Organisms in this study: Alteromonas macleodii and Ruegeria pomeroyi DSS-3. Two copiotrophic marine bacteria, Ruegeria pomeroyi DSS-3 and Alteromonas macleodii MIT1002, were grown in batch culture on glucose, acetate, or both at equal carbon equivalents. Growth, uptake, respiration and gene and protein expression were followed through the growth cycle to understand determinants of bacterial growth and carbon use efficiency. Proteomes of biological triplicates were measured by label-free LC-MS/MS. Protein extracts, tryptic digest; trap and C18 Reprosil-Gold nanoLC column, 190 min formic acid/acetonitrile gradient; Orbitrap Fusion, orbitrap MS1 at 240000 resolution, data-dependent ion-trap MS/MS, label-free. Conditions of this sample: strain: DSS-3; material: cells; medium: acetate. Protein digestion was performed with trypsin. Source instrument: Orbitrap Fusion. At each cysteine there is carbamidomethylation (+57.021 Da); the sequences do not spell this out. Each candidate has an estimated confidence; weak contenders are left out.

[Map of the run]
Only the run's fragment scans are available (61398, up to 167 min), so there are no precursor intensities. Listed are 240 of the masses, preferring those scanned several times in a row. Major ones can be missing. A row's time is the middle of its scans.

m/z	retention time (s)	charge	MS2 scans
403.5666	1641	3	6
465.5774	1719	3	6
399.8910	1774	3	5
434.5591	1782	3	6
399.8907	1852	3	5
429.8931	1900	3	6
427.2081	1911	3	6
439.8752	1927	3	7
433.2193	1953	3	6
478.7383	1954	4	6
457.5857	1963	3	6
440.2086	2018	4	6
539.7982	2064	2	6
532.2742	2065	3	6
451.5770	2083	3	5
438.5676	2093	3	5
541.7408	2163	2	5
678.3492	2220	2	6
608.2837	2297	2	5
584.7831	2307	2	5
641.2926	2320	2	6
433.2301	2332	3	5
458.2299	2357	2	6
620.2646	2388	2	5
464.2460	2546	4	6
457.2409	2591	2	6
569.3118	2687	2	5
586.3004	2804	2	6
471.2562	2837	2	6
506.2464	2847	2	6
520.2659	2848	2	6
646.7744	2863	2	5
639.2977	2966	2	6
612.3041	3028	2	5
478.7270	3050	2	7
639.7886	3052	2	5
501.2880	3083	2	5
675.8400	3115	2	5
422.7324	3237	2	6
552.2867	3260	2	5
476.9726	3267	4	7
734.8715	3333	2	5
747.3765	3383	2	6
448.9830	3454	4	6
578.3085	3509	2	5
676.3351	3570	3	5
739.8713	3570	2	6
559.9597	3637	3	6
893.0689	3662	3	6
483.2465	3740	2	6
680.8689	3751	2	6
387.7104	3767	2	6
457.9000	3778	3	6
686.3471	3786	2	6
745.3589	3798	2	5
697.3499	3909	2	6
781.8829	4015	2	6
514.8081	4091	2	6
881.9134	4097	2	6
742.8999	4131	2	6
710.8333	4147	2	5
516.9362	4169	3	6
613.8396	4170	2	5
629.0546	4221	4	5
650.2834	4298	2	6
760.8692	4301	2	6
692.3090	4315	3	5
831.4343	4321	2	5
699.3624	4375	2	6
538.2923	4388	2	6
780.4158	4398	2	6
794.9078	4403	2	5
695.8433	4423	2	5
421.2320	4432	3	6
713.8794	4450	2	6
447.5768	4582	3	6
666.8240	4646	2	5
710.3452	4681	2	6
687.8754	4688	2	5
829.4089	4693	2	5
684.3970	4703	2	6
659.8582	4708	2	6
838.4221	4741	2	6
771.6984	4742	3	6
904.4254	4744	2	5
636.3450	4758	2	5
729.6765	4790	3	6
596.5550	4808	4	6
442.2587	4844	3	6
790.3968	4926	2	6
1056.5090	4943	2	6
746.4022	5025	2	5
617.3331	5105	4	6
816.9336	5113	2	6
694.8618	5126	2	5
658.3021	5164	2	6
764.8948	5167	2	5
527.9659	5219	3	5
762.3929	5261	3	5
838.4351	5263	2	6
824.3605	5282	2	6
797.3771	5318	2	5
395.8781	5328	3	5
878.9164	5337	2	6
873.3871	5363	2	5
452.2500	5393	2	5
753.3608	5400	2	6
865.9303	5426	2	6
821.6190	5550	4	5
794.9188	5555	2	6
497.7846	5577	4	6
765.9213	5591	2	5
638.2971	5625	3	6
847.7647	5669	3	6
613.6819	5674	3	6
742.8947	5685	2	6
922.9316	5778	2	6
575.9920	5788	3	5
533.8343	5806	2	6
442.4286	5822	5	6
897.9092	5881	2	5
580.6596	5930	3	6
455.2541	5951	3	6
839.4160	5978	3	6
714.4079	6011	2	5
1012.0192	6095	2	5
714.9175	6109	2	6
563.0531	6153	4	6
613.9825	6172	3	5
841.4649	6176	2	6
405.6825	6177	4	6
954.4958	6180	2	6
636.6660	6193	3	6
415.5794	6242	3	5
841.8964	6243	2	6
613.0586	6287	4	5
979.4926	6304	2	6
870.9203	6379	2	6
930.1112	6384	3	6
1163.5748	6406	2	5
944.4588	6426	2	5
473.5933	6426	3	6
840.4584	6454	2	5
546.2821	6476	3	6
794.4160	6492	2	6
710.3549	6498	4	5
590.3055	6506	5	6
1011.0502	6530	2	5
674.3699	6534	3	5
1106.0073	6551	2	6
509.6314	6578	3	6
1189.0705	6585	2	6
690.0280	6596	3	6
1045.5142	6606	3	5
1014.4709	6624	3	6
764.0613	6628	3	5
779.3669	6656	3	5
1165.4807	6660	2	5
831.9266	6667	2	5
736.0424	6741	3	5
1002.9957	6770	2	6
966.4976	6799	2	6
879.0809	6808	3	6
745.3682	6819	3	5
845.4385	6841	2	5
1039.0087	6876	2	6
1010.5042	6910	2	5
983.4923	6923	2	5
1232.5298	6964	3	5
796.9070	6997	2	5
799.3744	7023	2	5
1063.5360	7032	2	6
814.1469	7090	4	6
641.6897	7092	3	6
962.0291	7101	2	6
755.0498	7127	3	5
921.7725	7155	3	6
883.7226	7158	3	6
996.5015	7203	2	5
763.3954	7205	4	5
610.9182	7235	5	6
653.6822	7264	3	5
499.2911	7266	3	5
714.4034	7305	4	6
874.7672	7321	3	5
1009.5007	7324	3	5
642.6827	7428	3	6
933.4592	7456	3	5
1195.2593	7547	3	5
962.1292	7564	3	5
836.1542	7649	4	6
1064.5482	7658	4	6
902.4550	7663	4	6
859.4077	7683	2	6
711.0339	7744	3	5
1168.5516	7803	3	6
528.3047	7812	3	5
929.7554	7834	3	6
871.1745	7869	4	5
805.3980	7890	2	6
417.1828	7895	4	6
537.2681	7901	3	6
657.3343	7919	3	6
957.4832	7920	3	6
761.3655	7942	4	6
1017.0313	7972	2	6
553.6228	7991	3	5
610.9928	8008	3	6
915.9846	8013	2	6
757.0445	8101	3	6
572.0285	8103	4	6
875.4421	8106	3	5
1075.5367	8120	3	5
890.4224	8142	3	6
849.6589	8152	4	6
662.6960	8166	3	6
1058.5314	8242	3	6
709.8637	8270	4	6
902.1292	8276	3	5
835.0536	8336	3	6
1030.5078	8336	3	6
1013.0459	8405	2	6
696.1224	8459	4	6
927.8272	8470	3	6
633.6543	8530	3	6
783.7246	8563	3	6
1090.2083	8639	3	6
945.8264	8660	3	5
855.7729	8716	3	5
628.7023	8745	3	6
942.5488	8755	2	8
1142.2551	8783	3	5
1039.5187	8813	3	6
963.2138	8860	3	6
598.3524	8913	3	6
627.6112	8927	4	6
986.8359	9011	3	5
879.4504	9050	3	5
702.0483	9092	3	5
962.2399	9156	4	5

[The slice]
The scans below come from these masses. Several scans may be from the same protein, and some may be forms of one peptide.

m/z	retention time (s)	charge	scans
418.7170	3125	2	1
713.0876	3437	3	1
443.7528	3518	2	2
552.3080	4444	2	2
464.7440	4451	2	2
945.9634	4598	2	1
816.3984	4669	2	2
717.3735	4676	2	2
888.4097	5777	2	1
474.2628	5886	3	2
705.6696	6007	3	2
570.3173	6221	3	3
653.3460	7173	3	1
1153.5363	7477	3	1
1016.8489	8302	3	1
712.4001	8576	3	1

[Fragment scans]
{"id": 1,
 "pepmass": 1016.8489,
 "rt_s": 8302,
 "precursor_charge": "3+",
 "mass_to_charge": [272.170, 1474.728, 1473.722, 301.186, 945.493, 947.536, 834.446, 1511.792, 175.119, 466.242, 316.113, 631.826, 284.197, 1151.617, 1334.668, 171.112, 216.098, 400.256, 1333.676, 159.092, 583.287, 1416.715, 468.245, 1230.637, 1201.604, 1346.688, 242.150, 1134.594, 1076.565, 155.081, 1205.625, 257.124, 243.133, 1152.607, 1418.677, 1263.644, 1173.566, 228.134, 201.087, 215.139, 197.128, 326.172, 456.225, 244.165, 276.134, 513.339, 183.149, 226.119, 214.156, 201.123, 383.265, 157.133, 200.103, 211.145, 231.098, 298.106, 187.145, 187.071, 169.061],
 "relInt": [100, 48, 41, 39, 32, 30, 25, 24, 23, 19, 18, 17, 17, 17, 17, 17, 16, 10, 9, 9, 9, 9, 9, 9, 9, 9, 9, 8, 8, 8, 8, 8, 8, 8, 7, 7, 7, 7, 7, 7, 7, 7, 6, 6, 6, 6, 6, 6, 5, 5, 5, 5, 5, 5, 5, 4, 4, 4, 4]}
Best match: no reliable match

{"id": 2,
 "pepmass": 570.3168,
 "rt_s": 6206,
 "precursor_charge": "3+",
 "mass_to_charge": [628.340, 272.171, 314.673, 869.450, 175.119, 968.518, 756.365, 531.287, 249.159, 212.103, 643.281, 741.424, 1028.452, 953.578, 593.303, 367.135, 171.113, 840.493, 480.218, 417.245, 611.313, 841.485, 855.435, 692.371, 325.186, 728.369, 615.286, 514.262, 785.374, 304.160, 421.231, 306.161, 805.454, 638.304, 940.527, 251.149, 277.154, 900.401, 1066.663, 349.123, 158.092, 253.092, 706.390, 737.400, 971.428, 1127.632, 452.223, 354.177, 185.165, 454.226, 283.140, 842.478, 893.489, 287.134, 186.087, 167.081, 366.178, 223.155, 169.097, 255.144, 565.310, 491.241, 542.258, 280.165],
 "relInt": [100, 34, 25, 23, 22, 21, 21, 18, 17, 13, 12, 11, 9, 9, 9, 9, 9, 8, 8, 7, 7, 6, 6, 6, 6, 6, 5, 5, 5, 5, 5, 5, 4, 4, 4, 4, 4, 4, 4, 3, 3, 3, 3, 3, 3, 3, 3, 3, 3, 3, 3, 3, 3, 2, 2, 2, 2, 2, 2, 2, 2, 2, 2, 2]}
Best match: YINDHLLVIPNIER, high
From: Transcription regulator AsnC/Lrp ligand binding domain-containing protein (SPO1164, Q5LU91)
Fragment matches:
175.12,y1
304.16,y2
417.25,y3
531.29,y4
628.34,y5
314.67,y5 2+
741.42,y6
840.49,y7
953.58,y8
1066.66,y9
277.15,b2
643.28,b5
756.37,b6
869.45,b7
968.52,b8
158.09,y1-NH3
287.13,y2-NH3
514.26,y4-NH3
611.31,y5-NH3
306.16,y5-NH3 2+
249.16,a2
615.29,a5
728.37,a6
940.53,a8
212.10,internal-PN
223.16,internal-HL-CO
251.15,internal-HL
253.09,internal-DH
325.19,internal-IPN
366.18,internal-DHL
367.14,internal-NDH
454.23,internal-PNIE
480.22,internal-INDH

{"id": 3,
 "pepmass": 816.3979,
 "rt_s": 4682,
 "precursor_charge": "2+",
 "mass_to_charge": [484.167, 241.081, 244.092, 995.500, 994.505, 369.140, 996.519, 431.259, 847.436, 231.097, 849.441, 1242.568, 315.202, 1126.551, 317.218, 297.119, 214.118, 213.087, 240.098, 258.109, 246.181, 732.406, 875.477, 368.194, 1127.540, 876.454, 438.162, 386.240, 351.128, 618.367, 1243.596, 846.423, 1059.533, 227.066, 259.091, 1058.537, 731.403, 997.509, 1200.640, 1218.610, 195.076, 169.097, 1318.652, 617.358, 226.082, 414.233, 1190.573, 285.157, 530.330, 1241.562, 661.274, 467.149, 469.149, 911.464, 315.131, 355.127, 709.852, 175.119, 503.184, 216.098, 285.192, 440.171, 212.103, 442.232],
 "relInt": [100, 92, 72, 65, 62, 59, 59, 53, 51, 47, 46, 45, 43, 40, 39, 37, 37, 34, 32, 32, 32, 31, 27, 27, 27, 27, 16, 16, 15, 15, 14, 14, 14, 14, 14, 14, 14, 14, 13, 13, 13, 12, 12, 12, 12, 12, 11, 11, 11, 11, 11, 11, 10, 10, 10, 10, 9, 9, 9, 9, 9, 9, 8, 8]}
Best match: EQGVENVDFVEAPAK, fairly high
From: Methyltransferase, UbiE/COQ5 family (SPO3491, Q5LMS1)
Fragment matches:
315.20,y3
386.24,y4
876.45,y8
1218.61,y11
258.11,b2
315.13,b3
240.10,b2-H2O
241.08,b2-NH3
297.12,b3-H2O

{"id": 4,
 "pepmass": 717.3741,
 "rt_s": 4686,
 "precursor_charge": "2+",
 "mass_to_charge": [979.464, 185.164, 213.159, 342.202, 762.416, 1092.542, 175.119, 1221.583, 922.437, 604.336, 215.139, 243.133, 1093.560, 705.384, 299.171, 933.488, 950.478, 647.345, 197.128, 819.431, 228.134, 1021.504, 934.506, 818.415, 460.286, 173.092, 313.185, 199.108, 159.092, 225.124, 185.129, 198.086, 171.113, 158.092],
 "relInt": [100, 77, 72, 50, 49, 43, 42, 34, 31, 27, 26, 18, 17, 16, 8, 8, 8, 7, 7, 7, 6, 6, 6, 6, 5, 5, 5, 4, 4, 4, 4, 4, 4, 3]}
Best match: VLELGCGTGSTALR, high
From: Methyltransferase, UbiE/COQ5 family (SPO3491, Q5LMS1)
Fragment matches:
175.12,y1
460.29,y4
604.34,y6
705.38,y7
762.42,y8
922.44,y9
979.46,y10
1092.54,y11
1221.58,y12
213.16,b2
342.20,b3
158.09,y1-NH3
185.16,a2
171.11,internal-LG
173.09,internal-TA
185.13,internal-AL
215.14,internal-LE-CO
225.12,internal-LE-H2O
243.13,internal-LE

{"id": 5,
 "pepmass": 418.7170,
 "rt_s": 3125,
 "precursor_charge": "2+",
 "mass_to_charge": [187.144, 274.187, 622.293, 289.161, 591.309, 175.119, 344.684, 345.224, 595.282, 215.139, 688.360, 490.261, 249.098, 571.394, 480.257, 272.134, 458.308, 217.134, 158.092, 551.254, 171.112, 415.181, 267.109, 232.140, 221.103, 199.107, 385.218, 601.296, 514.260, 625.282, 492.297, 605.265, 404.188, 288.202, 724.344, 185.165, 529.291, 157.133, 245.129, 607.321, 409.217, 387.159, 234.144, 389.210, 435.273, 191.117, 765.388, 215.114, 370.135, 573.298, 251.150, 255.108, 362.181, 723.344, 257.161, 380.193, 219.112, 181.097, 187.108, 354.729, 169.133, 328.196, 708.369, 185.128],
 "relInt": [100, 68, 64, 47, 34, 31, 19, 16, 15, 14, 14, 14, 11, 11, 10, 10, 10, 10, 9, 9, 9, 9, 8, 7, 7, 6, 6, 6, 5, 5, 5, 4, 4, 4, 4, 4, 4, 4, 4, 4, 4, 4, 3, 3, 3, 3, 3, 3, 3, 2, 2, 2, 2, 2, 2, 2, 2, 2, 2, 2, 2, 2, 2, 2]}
Best match: TIAFDNR, high
From: Hydrolase, alpha/beta fold family (SPO0885, Q5LV17)
Fragment matches:
175.12,y1
289.16,y2
404.19,y3
551.25,y4
622.29,y5
215.14,b2
158.09,y1-NH3
272.13,y2-NH3
387.16,y3-NH3
605.27,y5-NH3
187.14,a2
157.13,internal-IA-CO
185.13,internal-IA
191.12,internal-AF-CO
219.11,internal-AF
Probable co-eluting peptide: EHILLGR (2+, m/z 419.25): y2 232.14, b2 267.11, y3 345.22, b3 380.19, y4 458.31, y5 571.39

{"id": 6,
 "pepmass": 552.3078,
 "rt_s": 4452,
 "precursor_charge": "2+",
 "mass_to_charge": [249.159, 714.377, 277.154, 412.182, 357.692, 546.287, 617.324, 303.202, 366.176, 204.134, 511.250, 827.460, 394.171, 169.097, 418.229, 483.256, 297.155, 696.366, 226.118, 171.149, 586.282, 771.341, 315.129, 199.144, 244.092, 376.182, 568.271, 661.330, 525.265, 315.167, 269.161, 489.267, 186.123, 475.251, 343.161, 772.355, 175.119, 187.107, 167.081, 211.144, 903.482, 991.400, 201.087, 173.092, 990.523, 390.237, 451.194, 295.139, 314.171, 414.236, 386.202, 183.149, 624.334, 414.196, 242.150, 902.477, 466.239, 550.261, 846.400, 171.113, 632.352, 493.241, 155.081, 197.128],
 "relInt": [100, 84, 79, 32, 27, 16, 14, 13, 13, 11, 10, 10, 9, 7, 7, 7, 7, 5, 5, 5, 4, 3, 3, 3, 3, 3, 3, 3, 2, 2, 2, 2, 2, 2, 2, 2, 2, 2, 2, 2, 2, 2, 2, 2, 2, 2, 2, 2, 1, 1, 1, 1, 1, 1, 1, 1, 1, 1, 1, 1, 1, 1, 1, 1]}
Best match: LYIPAGADVGK, high
From: Transcription regulator AsnC/Lrp ligand binding domain-containing protein (SPO1164, Q5LU91)
Fragment matches:
204.13,y2
303.20,y3
418.23,y4
489.27,y5
546.29,y6
617.32,y7
714.38,y8
357.69,y8 2+
827.46,y9
414.24,y9 2+
990.52,y10
277.15,b2
390.24,b3
186.12,y2-H2O
187.11,y2-NH3
696.37,y8-H2O
249.16,a2
169.10,internal-PA
183.15,internal-IP-CO
211.14,internal-IP
226.12,internal-PAG
244.09,internal-GAD
297.16,internal-PAGA
315.13,internal-AGAD
343.16,internal-GADV
412.18,internal-PAGAD
511.25,internal-PAGADV

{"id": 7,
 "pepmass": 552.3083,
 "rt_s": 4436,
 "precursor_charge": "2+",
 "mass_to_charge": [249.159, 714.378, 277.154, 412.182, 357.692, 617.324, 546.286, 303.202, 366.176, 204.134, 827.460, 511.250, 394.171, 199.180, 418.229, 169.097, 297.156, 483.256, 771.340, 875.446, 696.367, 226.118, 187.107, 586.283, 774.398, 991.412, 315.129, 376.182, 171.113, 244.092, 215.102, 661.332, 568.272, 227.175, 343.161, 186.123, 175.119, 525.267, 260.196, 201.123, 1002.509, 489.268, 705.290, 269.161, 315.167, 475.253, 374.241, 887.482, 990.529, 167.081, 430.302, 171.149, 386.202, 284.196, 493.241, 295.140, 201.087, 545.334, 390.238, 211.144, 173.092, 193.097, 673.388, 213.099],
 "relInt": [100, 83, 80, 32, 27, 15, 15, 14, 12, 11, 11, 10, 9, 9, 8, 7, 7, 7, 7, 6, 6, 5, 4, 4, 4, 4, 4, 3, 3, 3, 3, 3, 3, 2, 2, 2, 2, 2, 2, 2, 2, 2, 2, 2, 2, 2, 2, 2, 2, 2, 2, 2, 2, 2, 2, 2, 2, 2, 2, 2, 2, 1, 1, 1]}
Same precursor as scan 6 and at about the same time. Recurring here: that scan's y4, y5, y6, y7, y8, y8 2+, y9 and y10.
Best match: LYIPAGADVGK, high
From: Transcription regulator AsnC/Lrp ligand binding domain-containing protein (SPO1164, Q5LU91)
Fragment matches:
204.13,y2
303.20,y3
418.23,y4
489.27,y5
546.29,y6
617.32,y7
714.38,y8
357.69,y8 2+
827.46,y9
990.53,y10
277.15,b2
390.24,b3
186.12,y2-H2O
187.11,y2-NH3
696.37,y8-H2O
249.16,a2
169.10,internal-PA
211.14,internal-IP
226.12,internal-PAG
244.09,internal-GAD
297.16,internal-PAGA
315.13,internal-AGAD
343.16,internal-GADV
412.18,internal-PAGAD
511.25,internal-PAGADV
Probable co-eluting peptide: VDINDDGIIK (2+, m/z 551.29): b2 215.10, y2 260.20, y4 430.30, y7 774.40, y8 887.48, y9 1002.51

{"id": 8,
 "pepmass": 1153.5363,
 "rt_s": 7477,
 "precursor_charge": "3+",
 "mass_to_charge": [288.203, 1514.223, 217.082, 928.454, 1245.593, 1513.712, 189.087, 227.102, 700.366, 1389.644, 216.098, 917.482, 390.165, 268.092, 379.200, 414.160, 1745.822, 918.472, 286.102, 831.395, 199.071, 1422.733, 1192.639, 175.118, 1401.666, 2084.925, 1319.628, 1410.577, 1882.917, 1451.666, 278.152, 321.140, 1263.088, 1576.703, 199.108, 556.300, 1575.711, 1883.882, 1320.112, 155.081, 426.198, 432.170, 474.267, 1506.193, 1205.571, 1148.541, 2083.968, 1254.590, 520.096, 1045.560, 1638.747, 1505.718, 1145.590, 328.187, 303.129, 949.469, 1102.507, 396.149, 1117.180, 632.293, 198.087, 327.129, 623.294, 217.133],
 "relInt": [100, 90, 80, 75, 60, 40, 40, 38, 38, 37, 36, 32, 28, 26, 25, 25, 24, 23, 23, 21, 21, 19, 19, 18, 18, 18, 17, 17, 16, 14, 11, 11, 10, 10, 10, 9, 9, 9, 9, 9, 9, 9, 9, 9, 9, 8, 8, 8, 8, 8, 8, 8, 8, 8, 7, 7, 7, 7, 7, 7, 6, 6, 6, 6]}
Best match: DTSQPEYLEAQ(deam)IAEHGLWGSPGYPMPEADIR, fairly high / DTSQPEYLEAQIAEHGLWGSPGYPMPEADIR as its M+1 isotope, very low
From: Hydrolase, alpha/beta fold family (SPO0885, Q5LV17)
Fragment matches (first sequence):
175.12,y1
288.20,y2
474.27,y4
700.37,y6
831.40,y7
928.45,y8
1148.54,y10
1245.59,y11
623.29,y11 2+
1389.64,y13
1575.71,y14
1745.82,y16
1882.92,y17
1263.09,y23 2+
1319.63,y24 2+
1514.22,y27 2+
217.08,b2
432.17,b4
1576.70,b14
1883.88,b17
1254.59,y23-NH3 2+
1505.72,y27-NH3 2+
199.07,b2-H2O
286.10,b3-H2O
414.16,b4-H2O
189.09,a2
155.08,internal-PG
198.09,internal-SQ-H2O
199.11,internal-PE-CO
216.10,internal-SQ
227.10,internal-PE
390.17,internal-PEY
632.29,internal-PEYLE

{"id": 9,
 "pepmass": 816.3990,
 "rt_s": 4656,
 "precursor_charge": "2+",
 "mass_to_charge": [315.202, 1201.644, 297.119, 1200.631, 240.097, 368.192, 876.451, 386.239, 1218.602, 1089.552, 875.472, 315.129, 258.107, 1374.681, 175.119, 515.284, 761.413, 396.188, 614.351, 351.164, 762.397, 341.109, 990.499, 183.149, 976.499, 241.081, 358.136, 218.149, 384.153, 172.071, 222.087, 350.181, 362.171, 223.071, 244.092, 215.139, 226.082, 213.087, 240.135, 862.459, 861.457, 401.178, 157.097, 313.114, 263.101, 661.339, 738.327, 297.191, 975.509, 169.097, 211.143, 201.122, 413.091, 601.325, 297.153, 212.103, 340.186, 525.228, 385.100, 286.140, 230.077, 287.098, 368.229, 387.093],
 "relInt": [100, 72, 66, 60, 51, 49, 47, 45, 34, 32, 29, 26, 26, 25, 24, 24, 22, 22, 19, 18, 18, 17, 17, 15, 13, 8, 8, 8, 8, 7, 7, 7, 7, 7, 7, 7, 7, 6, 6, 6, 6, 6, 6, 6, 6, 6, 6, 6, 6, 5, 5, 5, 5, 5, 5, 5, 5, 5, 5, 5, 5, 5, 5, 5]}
The same precursor as scan 3 and at about the same time. The peaks in common include scan 3's b2, b3, y3, y4, y8 and y11.
Best match: EQGVENVDFVEAPAK, high
From: Methyltransferase, UbiE/COQ5 family (SPO3491, Q5LMS1)
Fragment matches:
218.15,y2
315.20,y3
386.24,y4
515.28,y5
614.35,y6
761.41,y7
876.45,y8
975.51,y9
1089.55,y10
1218.60,y11
1374.68,y13
258.11,b2
315.13,b3
201.12,y2-NH3
297.19,y3-H2O
368.23,y4-H2O
240.10,b2-H2O
241.08,b2-NH3
297.12,b3-H2O
396.19,b4-H2O
525.23,b5-H2O
157.10,internal-GV
169.10,internal-AP
226.08,internal-EN-H2O
240.14,internal-APA
244.09,internal-EN
263.10,internal-DF
286.14,internal-GVE
362.17,internal-VDF

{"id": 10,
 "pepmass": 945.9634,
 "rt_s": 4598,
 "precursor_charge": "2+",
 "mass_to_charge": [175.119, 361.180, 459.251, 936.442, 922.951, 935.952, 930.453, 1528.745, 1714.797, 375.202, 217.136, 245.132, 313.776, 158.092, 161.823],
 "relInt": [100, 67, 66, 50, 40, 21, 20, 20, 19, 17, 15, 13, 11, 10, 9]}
Best match: unassigned

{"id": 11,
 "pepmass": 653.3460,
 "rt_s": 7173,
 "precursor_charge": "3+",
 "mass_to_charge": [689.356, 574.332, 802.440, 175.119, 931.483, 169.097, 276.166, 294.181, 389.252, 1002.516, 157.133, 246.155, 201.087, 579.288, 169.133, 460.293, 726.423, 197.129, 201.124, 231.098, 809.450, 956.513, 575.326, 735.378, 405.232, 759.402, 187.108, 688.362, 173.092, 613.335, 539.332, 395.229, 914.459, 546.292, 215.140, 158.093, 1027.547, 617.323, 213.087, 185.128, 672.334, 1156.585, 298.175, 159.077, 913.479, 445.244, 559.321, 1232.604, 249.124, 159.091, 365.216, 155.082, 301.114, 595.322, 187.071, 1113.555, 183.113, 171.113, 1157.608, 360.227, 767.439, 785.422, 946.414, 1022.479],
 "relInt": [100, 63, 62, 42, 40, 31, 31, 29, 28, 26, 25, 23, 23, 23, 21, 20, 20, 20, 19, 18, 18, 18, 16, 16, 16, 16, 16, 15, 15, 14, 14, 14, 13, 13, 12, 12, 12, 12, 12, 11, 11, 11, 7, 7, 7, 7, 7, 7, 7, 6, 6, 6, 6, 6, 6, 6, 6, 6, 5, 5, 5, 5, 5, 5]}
Best match: APPVTFLTEAELDNAITR, high
From: Methyltransferase, UbiE/COQ5 family (SPO3491, Q5LMS1)
Fragment matches:
175.12,y1
276.17,y2
389.25,y3
460.29,y4
574.33,y5
689.36,y6
802.44,y7
931.48,y8
1002.52,y9
1232.60,y11
169.10,b2
365.22,b4
613.34,b6
726.42,b7
956.51,b9
1027.55,b10
1156.59,b11
158.09,y1-NH3
672.33,y6-NH3
785.42,y7-NH3
913.48,y8-H2O
914.46,y8-NH3
1113.56,y10-H2O
595.32,b6-H2O
809.45,b8-H2O
157.13,internal-AI-CO
169.13,internal-PV-CO
173.09,internal-EA-CO
183.11,internal-VT-H2O
185.13,internal-AI
197.13,internal-PV
201.09,internal-EA
201.12,internal-VT
213.09,internal-TE-H2O
215.14,internal-LT
231.10,internal-TE
249.12,internal-TF
294.18,internal-PPV
298.18,internal-PVT
301.11,internal-DNA
395.23,internal-PPVT
445.24,internal-PVTF

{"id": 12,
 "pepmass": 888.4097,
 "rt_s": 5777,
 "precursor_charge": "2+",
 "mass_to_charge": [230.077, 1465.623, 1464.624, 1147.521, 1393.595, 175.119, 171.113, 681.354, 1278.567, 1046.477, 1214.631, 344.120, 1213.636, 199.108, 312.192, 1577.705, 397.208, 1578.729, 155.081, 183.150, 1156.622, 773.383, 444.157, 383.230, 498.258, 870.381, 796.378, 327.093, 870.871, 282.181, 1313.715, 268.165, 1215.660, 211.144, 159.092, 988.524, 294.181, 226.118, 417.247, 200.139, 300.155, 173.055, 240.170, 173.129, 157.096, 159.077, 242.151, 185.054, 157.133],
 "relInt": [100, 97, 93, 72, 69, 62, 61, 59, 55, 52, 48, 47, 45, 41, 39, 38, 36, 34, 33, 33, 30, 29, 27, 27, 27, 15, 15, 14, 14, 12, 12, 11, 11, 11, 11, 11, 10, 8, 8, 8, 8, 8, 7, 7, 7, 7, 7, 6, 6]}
Best match: TPIADMTSYDYTLER, high
From: Methyltransferase, UbiE/COQ5 family (SPO3491, Q5LMS1)
Fragment matches:
175.12,y1
417.25,y3
681.35,y5
796.38,y6
1046.48,y8
1147.52,y9
1278.57,y10
1393.60,y11
1464.62,y12
1577.71,y13
199.11,b2
312.19,b3
383.23,b4
498.26,b5
294.18,b3-H2O
171.11,a2
183.15,internal-PI-CO
211.14,internal-PI
282.18,internal-PIA
300.16,internal-IAD
397.21,internal-PIAD
1465.62,y12 isotope
Probable co-eluting peptide: DGGMTVGPASDQLVGELK (2+, m/z 887.44): b2 173.06, b3 230.08, y9 988.52, y11 1156.62, y12 1213.64

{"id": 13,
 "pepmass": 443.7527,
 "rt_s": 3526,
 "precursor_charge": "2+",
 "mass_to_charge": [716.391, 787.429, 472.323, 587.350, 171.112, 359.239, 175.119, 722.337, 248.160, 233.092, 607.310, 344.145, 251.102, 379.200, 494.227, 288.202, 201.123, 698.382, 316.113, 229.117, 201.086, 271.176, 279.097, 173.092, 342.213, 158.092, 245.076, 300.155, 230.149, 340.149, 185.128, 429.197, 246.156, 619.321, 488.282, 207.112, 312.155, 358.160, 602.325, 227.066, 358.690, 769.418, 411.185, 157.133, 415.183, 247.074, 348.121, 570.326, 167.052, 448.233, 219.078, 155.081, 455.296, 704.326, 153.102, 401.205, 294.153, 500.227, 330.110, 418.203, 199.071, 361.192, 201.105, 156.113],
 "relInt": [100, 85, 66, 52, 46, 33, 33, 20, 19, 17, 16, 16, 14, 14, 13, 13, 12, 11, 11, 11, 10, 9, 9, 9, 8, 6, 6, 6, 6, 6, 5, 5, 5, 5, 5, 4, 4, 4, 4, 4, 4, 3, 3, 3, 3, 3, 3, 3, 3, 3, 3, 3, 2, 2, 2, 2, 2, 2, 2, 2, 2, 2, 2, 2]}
Best match: VAEDIALR, high
From: Transcription regulator AsnC/Lrp ligand binding domain-containing protein (SPO1164, Q5LU91)
Fragment matches:
175.12,y1
288.20,y2
359.24,y3
472.32,y4
587.35,y5
716.39,y6
787.43,y7
171.11,b2
300.16,b3
415.18,b4
158.09,y1-NH3
271.18,y2-NH3
342.21,y3-NH3
455.30,y4-NH3
570.33,y5-NH3
698.38,y6-H2O
769.42,y7-H2O
153.10,b2-H2O
157.13,internal-IA-CO
173.09,internal-AE-CO
185.13,internal-IA
201.09,internal-AE
201.12,internal-DI-CO
227.07,internal-ED-H2O
229.12,internal-DI
245.08,internal-ED
316.11,internal-AED
340.15,internal-EDI-H2O
358.16,internal-EDI
429.20,internal-AEDI
Probable co-eluting peptide: YDIDMTK (2+, m/z 443.20): y2 248.16, b2 279.10, y3 379.20, y4 494.23, y5 607.31, y6 722.34

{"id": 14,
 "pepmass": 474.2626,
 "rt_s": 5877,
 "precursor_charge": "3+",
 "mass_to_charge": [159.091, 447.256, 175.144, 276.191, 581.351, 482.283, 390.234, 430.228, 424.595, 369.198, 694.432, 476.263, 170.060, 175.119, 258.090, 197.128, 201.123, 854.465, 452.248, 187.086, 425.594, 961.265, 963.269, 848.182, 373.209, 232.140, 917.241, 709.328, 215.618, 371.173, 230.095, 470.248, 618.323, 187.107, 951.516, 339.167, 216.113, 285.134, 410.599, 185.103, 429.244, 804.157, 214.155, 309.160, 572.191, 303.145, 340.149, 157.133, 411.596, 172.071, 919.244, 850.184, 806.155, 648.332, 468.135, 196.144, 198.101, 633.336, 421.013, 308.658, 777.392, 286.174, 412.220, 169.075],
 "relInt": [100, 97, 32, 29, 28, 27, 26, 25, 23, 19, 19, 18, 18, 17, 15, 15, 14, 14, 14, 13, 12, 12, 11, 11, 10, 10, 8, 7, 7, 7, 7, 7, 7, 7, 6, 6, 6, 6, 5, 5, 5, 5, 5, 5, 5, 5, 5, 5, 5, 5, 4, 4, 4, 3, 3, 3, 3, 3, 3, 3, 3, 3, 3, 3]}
Best match: QLDLPCLVIHGR, high
From: Hydrolase, alpha/beta fold family (SPO0885, Q5LV17)
Fragment matches:
175.12,y1
232.14,y2
369.20,y3
185.10,y3 2+
482.28,y4
581.35,y5
694.43,y6
854.47,y7
951.52,y8
476.26,y8 2+
339.17,b3-H2O
340.15,b3-NH3
452.25,b4-H2O
709.33,b6-H2O
214.16,a2
371.17,internal-LPC

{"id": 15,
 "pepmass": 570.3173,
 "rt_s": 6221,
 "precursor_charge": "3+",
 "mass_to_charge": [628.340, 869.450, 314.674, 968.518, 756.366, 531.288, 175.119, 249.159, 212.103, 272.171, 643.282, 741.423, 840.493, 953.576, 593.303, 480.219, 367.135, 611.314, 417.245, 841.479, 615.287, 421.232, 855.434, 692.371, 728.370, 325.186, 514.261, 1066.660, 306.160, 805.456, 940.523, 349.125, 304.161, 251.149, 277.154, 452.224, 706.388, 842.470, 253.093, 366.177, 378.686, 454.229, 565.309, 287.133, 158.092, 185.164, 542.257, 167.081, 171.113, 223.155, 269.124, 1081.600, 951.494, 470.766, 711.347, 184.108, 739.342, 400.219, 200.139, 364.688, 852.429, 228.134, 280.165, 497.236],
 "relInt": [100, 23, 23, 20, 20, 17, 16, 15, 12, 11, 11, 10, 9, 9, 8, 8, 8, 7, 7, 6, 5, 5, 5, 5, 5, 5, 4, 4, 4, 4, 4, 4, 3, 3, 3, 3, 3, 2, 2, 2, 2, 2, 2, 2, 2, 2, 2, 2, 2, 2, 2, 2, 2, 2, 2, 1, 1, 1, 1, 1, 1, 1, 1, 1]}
Same precursor as scan 2 and at about the same time. Shared peaks include that scan's y3, y4, y5, y5 2+, y6, y7, y8 and y9.
Best match: YINDHLLVIPNIER, high
From: Transcription regulator AsnC/Lrp ligand binding domain-containing protein (SPO1164, Q5LU91)
Fragment matches:
175.12,y1
304.16,y2
417.25,y3
531.29,y4
628.34,y5
314.67,y5 2+
741.42,y6
840.49,y7
953.58,y8
1066.66,y9
277.15,b2
643.28,b5
756.37,b6
378.69,b6 2+
869.45,b7
968.52,b8
1081.60,b9
158.09,y1-NH3
287.13,y2-NH3
400.22,y3-NH3
514.26,y4-NH3
611.31,y5-NH3
306.16,y5-NH3 2+
739.34,b6-NH3
852.43,b7-NH3
951.49,b8-NH3
249.16,a2
615.29,a5
728.37,a6
940.52,a8
184.11,internal-PN-CO
200.14,internal-IN-CO
212.10,internal-PN
223.16,internal-HL-CO
228.13,internal-IN
251.15,internal-HL
253.09,internal-DH
325.19,internal-IPN
366.18,internal-DHL
367.14,internal-NDH
454.23,internal-PNIE
480.22,internal-INDH

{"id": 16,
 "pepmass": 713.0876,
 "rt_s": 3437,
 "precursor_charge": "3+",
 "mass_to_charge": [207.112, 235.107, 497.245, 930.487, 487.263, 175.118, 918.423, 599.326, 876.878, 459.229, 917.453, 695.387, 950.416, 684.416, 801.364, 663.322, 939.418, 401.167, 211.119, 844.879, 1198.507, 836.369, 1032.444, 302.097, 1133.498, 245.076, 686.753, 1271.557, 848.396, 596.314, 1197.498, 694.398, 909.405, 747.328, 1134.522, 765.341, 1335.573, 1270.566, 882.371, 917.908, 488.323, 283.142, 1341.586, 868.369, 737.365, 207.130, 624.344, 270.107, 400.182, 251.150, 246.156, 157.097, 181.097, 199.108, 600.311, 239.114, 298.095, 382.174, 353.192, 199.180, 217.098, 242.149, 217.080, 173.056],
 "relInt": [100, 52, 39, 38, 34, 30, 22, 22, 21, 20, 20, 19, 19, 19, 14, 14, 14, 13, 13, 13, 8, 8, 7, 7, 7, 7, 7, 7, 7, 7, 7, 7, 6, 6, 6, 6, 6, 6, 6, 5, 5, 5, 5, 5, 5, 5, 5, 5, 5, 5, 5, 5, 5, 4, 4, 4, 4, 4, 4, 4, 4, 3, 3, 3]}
Best match: no reliable match

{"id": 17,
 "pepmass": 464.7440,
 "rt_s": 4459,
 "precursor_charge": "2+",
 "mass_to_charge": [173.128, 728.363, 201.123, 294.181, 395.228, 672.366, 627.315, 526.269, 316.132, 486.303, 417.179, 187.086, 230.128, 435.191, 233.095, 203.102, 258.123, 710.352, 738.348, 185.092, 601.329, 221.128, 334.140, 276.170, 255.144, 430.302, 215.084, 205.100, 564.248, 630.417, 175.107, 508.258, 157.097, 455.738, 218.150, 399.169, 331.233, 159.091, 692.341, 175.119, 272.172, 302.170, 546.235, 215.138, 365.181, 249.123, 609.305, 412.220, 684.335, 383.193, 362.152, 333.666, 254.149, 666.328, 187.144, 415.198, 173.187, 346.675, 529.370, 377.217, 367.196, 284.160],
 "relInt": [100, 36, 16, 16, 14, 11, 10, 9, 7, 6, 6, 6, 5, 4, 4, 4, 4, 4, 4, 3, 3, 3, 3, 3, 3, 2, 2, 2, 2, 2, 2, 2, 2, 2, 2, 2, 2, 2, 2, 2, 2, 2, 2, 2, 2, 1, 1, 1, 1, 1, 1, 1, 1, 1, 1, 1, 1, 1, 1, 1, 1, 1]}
Best match: SLTTMTFK, high
From: Transcription regulator AsnC/Lrp ligand binding domain-containing protein (SPO1164, Q5LU91)
Fragment matches:
294.18,y2
395.23,y3
526.27,y4
627.32,y5
728.36,y6
201.12,b2
302.17,b3
276.17,y2-H2O
377.22,y3-H2O
508.26,y4-H2O
609.31,y5-H2O
710.35,y6-H2O
412.22,y7-H2O 2+
284.16,b3-H2O
173.13,a2
455.74,precursor-H2O 2+
175.11,internal-TT-CO
185.09,internal-TT-H2O
187.14,internal-LT-CO
203.10,internal-TT
205.10,internal-TM-CO
215.08,internal-TM-H2O
215.14,internal-LT
221.13,internal-TF-CO
233.10,internal-TM
249.12,internal-TF
316.13,internal-TTM-H2O
334.14,internal-TTM
435.19,internal-TTMT

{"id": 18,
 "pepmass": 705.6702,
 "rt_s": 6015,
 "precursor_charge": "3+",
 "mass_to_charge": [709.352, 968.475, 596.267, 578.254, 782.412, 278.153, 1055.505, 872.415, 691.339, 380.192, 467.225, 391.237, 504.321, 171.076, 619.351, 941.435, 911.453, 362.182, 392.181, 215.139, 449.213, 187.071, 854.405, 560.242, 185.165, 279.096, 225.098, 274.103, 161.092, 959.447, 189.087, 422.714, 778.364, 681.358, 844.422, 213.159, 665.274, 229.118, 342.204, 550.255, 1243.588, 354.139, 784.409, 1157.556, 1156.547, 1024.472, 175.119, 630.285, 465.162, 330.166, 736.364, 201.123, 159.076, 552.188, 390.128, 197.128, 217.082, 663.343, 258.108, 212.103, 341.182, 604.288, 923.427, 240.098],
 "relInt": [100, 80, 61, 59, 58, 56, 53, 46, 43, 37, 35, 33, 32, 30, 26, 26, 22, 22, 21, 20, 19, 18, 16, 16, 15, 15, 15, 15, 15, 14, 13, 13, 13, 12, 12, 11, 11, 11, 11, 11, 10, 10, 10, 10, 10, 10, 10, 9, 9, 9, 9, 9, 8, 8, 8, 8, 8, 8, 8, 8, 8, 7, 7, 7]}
Best match: EIHSELYSTSGEYDLLMK, high
From: Transcription regulator AsnC/Lrp ligand binding domain-containing protein (SPO1164, Q5LU91)
Fragment matches:
278.15,y2
391.24,y3
504.32,y4
619.35,y5
782.41,y6
911.45,y7
968.48,y8
1055.51,y9
1156.55,y10
1243.59,y11
380.19,b3
467.23,b4
596.27,b5
709.35,b6
872.42,b7
959.45,b8
362.18,b3-H2O
449.21,b4-H2O
578.25,b5-H2O
691.34,b6-H2O
854.41,b7-H2O
941.44,b8-H2O
215.14,a2
681.36,a6
844.42,a7
159.08,internal-GE-CO
161.09,internal-ST-CO
171.08,internal-ST-H2O
187.07,internal-GE
189.09,internal-ST
201.12,internal-DL-CO
217.08,internal-SE
225.10,internal-HS
229.12,internal-DL
274.10,internal-SGE
279.10,internal-YD
330.17,internal-SEL
342.20,internal-DLL
354.14,internal-HSE
392.18,internal-YDL
465.16,internal-GEYD
1157.56,y10 isotope

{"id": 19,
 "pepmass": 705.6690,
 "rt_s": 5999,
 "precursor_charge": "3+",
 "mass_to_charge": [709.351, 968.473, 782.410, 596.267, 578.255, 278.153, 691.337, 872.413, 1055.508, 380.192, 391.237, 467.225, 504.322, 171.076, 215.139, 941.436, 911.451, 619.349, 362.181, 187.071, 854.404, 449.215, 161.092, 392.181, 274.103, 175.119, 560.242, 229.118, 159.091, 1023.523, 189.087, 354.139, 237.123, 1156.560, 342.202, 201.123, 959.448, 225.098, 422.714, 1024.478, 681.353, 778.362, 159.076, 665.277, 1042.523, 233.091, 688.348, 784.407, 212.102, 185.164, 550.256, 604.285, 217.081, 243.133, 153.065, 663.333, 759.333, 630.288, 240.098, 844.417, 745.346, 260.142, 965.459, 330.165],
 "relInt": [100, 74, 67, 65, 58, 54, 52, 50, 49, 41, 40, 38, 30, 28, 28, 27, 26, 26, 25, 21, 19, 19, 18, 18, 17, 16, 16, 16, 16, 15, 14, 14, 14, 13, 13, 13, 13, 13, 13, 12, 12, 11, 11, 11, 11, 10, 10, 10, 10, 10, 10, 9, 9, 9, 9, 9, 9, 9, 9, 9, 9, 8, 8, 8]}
Same precursor as scan 18 and at about the same time. Recurring here: that scan's y3, y4, y5, y6, y7, y8, y9 and y10.
Best match: EIHSELYSTSGEYDLLMK, high
From: Transcription regulator AsnC/Lrp ligand binding domain-containing protein (SPO1164, Q5LU91)
Fragment matches:
278.15,y2
391.24,y3
504.32,y4
619.35,y5
782.41,y6
911.45,y7
968.47,y8
1055.51,y9
1156.56,y10
243.13,b2
380.19,b3
467.23,b4
596.27,b5
709.35,b6
872.41,b7
959.45,b8
260.14,y2-H2O
362.18,b3-H2O
449.22,b4-H2O
578.26,b5-H2O
691.34,b6-H2O
854.40,b7-H2O
941.44,b8-H2O
215.14,a2
681.35,a6
844.42,a7
159.08,internal-GE-CO
161.09,internal-ST-CO
171.08,internal-ST-H2O
187.07,internal-GE
189.09,internal-ST
201.12,internal-DL-CO
217.08,internal-SE
225.10,internal-HS
229.12,internal-DL
274.10,internal-SGE
330.17,internal-SEL
342.20,internal-DLL
354.14,internal-HSE
392.18,internal-YDL

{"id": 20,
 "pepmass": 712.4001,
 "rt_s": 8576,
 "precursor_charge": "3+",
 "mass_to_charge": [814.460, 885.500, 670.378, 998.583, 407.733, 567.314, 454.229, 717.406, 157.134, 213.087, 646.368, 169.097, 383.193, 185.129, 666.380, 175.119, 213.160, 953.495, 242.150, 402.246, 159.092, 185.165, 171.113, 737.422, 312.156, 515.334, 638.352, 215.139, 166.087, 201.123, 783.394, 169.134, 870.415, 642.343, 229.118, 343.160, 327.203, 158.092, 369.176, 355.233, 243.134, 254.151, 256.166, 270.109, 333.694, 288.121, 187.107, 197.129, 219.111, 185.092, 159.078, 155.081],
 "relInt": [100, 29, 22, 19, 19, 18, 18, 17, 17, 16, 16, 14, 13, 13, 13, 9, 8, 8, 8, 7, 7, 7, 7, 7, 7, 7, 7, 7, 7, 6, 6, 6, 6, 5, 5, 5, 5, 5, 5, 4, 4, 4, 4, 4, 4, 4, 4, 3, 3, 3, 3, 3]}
Best match: LAPDVAAIVATDIAPAMLAVGR, high
From: Methyltransferase, UbiE/COQ5 family (SPO3491, Q5LMS1)
Fragment matches:
175.12,y1
402.25,y4
515.33,y5
646.37,y6
717.41,y7
814.46,y8
407.73,y8 2+
885.50,y9
998.58,y10
185.13,b2
567.31,b6
638.35,b7
158.09,y1-NH3
157.13,a2
169.10,internal-AP
171.11,internal-VA
185.09,internal-PD-CO
185.17,internal-IV-CO
201.12,internal-DI-CO
213.09,internal-PD
213.16,internal-IV
229.12,internal-DI
242.15,internal-VAA
256.17,internal-AAI
270.11,internal-ATD-H2O
288.12,internal-ATD
312.16,internal-PDV
355.23,internal-VAAI
383.19,internal-APDV
454.23,internal-PDVAA

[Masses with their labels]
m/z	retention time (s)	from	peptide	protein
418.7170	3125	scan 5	TIAFDNR	Hydrolase, alpha/beta fold family (Q5LV17)
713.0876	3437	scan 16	unknown	-
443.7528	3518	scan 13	VAEDIALR	Transcription regulator AsnC/Lrp ligand binding domain-containing protein (Q5LU91)
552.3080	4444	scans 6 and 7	LYIPAGADVGK	Transcription regulator AsnC/Lrp ligand binding domain-containing protein (Q5LU91)
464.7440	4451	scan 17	SLTTMTFK	Transcription regulator AsnC/Lrp ligand binding domain-containing protein (Q5LU91)
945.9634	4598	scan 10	unknown	-
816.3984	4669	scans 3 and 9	EQGVENVDFVEAPAK	Methyltransferase, UbiE/COQ5 family (Q5LMS1)
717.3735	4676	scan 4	VLELGCGTGSTALR	Methyltransferase, UbiE/COQ5 family (Q5LMS1)
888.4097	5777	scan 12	TPIADMTSYDYTLER	Methyltransferase, UbiE/COQ5 family (Q5LMS1)
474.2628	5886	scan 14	QLDLPCLVIHGR	Hydrolase, alpha/beta fold family (Q5LV17)
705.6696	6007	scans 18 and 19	EIHSELYSTSGEYDLLMK	Transcription regulator AsnC/Lrp ligand binding domain-containing protein (Q5LU91)
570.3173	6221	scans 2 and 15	YINDHLLVIPNIER	Transcription regulator AsnC/Lrp ligand binding domain-containing protein (Q5LU91)
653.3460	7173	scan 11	APPVTFLTEAELDNAITR	Methyltransferase, UbiE/COQ5 family (Q5LMS1)
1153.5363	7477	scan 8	DTSQPEYLEAQ(deam)IAEHGLWGSPGYPMPEADIR	Hydrolase, alpha/beta fold family (Q5LV17)
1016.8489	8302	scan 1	unknown	-
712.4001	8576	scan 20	LAPDVAAIVATDIAPAMLAVGR	Methyltransferase, UbiE/COQ5 family (Q5LMS1)

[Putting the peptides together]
- Scans 2, 6, 7, 13, 15, 17, 18 and 19: 5 peptides of Transcription regulator AsnC/Lrp ligand binding domain-containing protein (SPO1164, Q5LU91). These scans cover residues 35-93 of its 95 residues.
- Scans 3, 4, 9, 11, 12 and 20: 5 peptides of Methyltransferase, UbiE/COQ5 family (SPO3491, Q5LMS1). These scans cover residues 18-32, 43-78, 83-97 and 168-185 of its 210 residues.
- Scans 5, 8 and 14: 3 peptides of Hydrolase, alpha/beta fold family (SPO0885, Q5LV17). These scans cover residues 64-70, 183-213 and 248-259 of its 311 residues.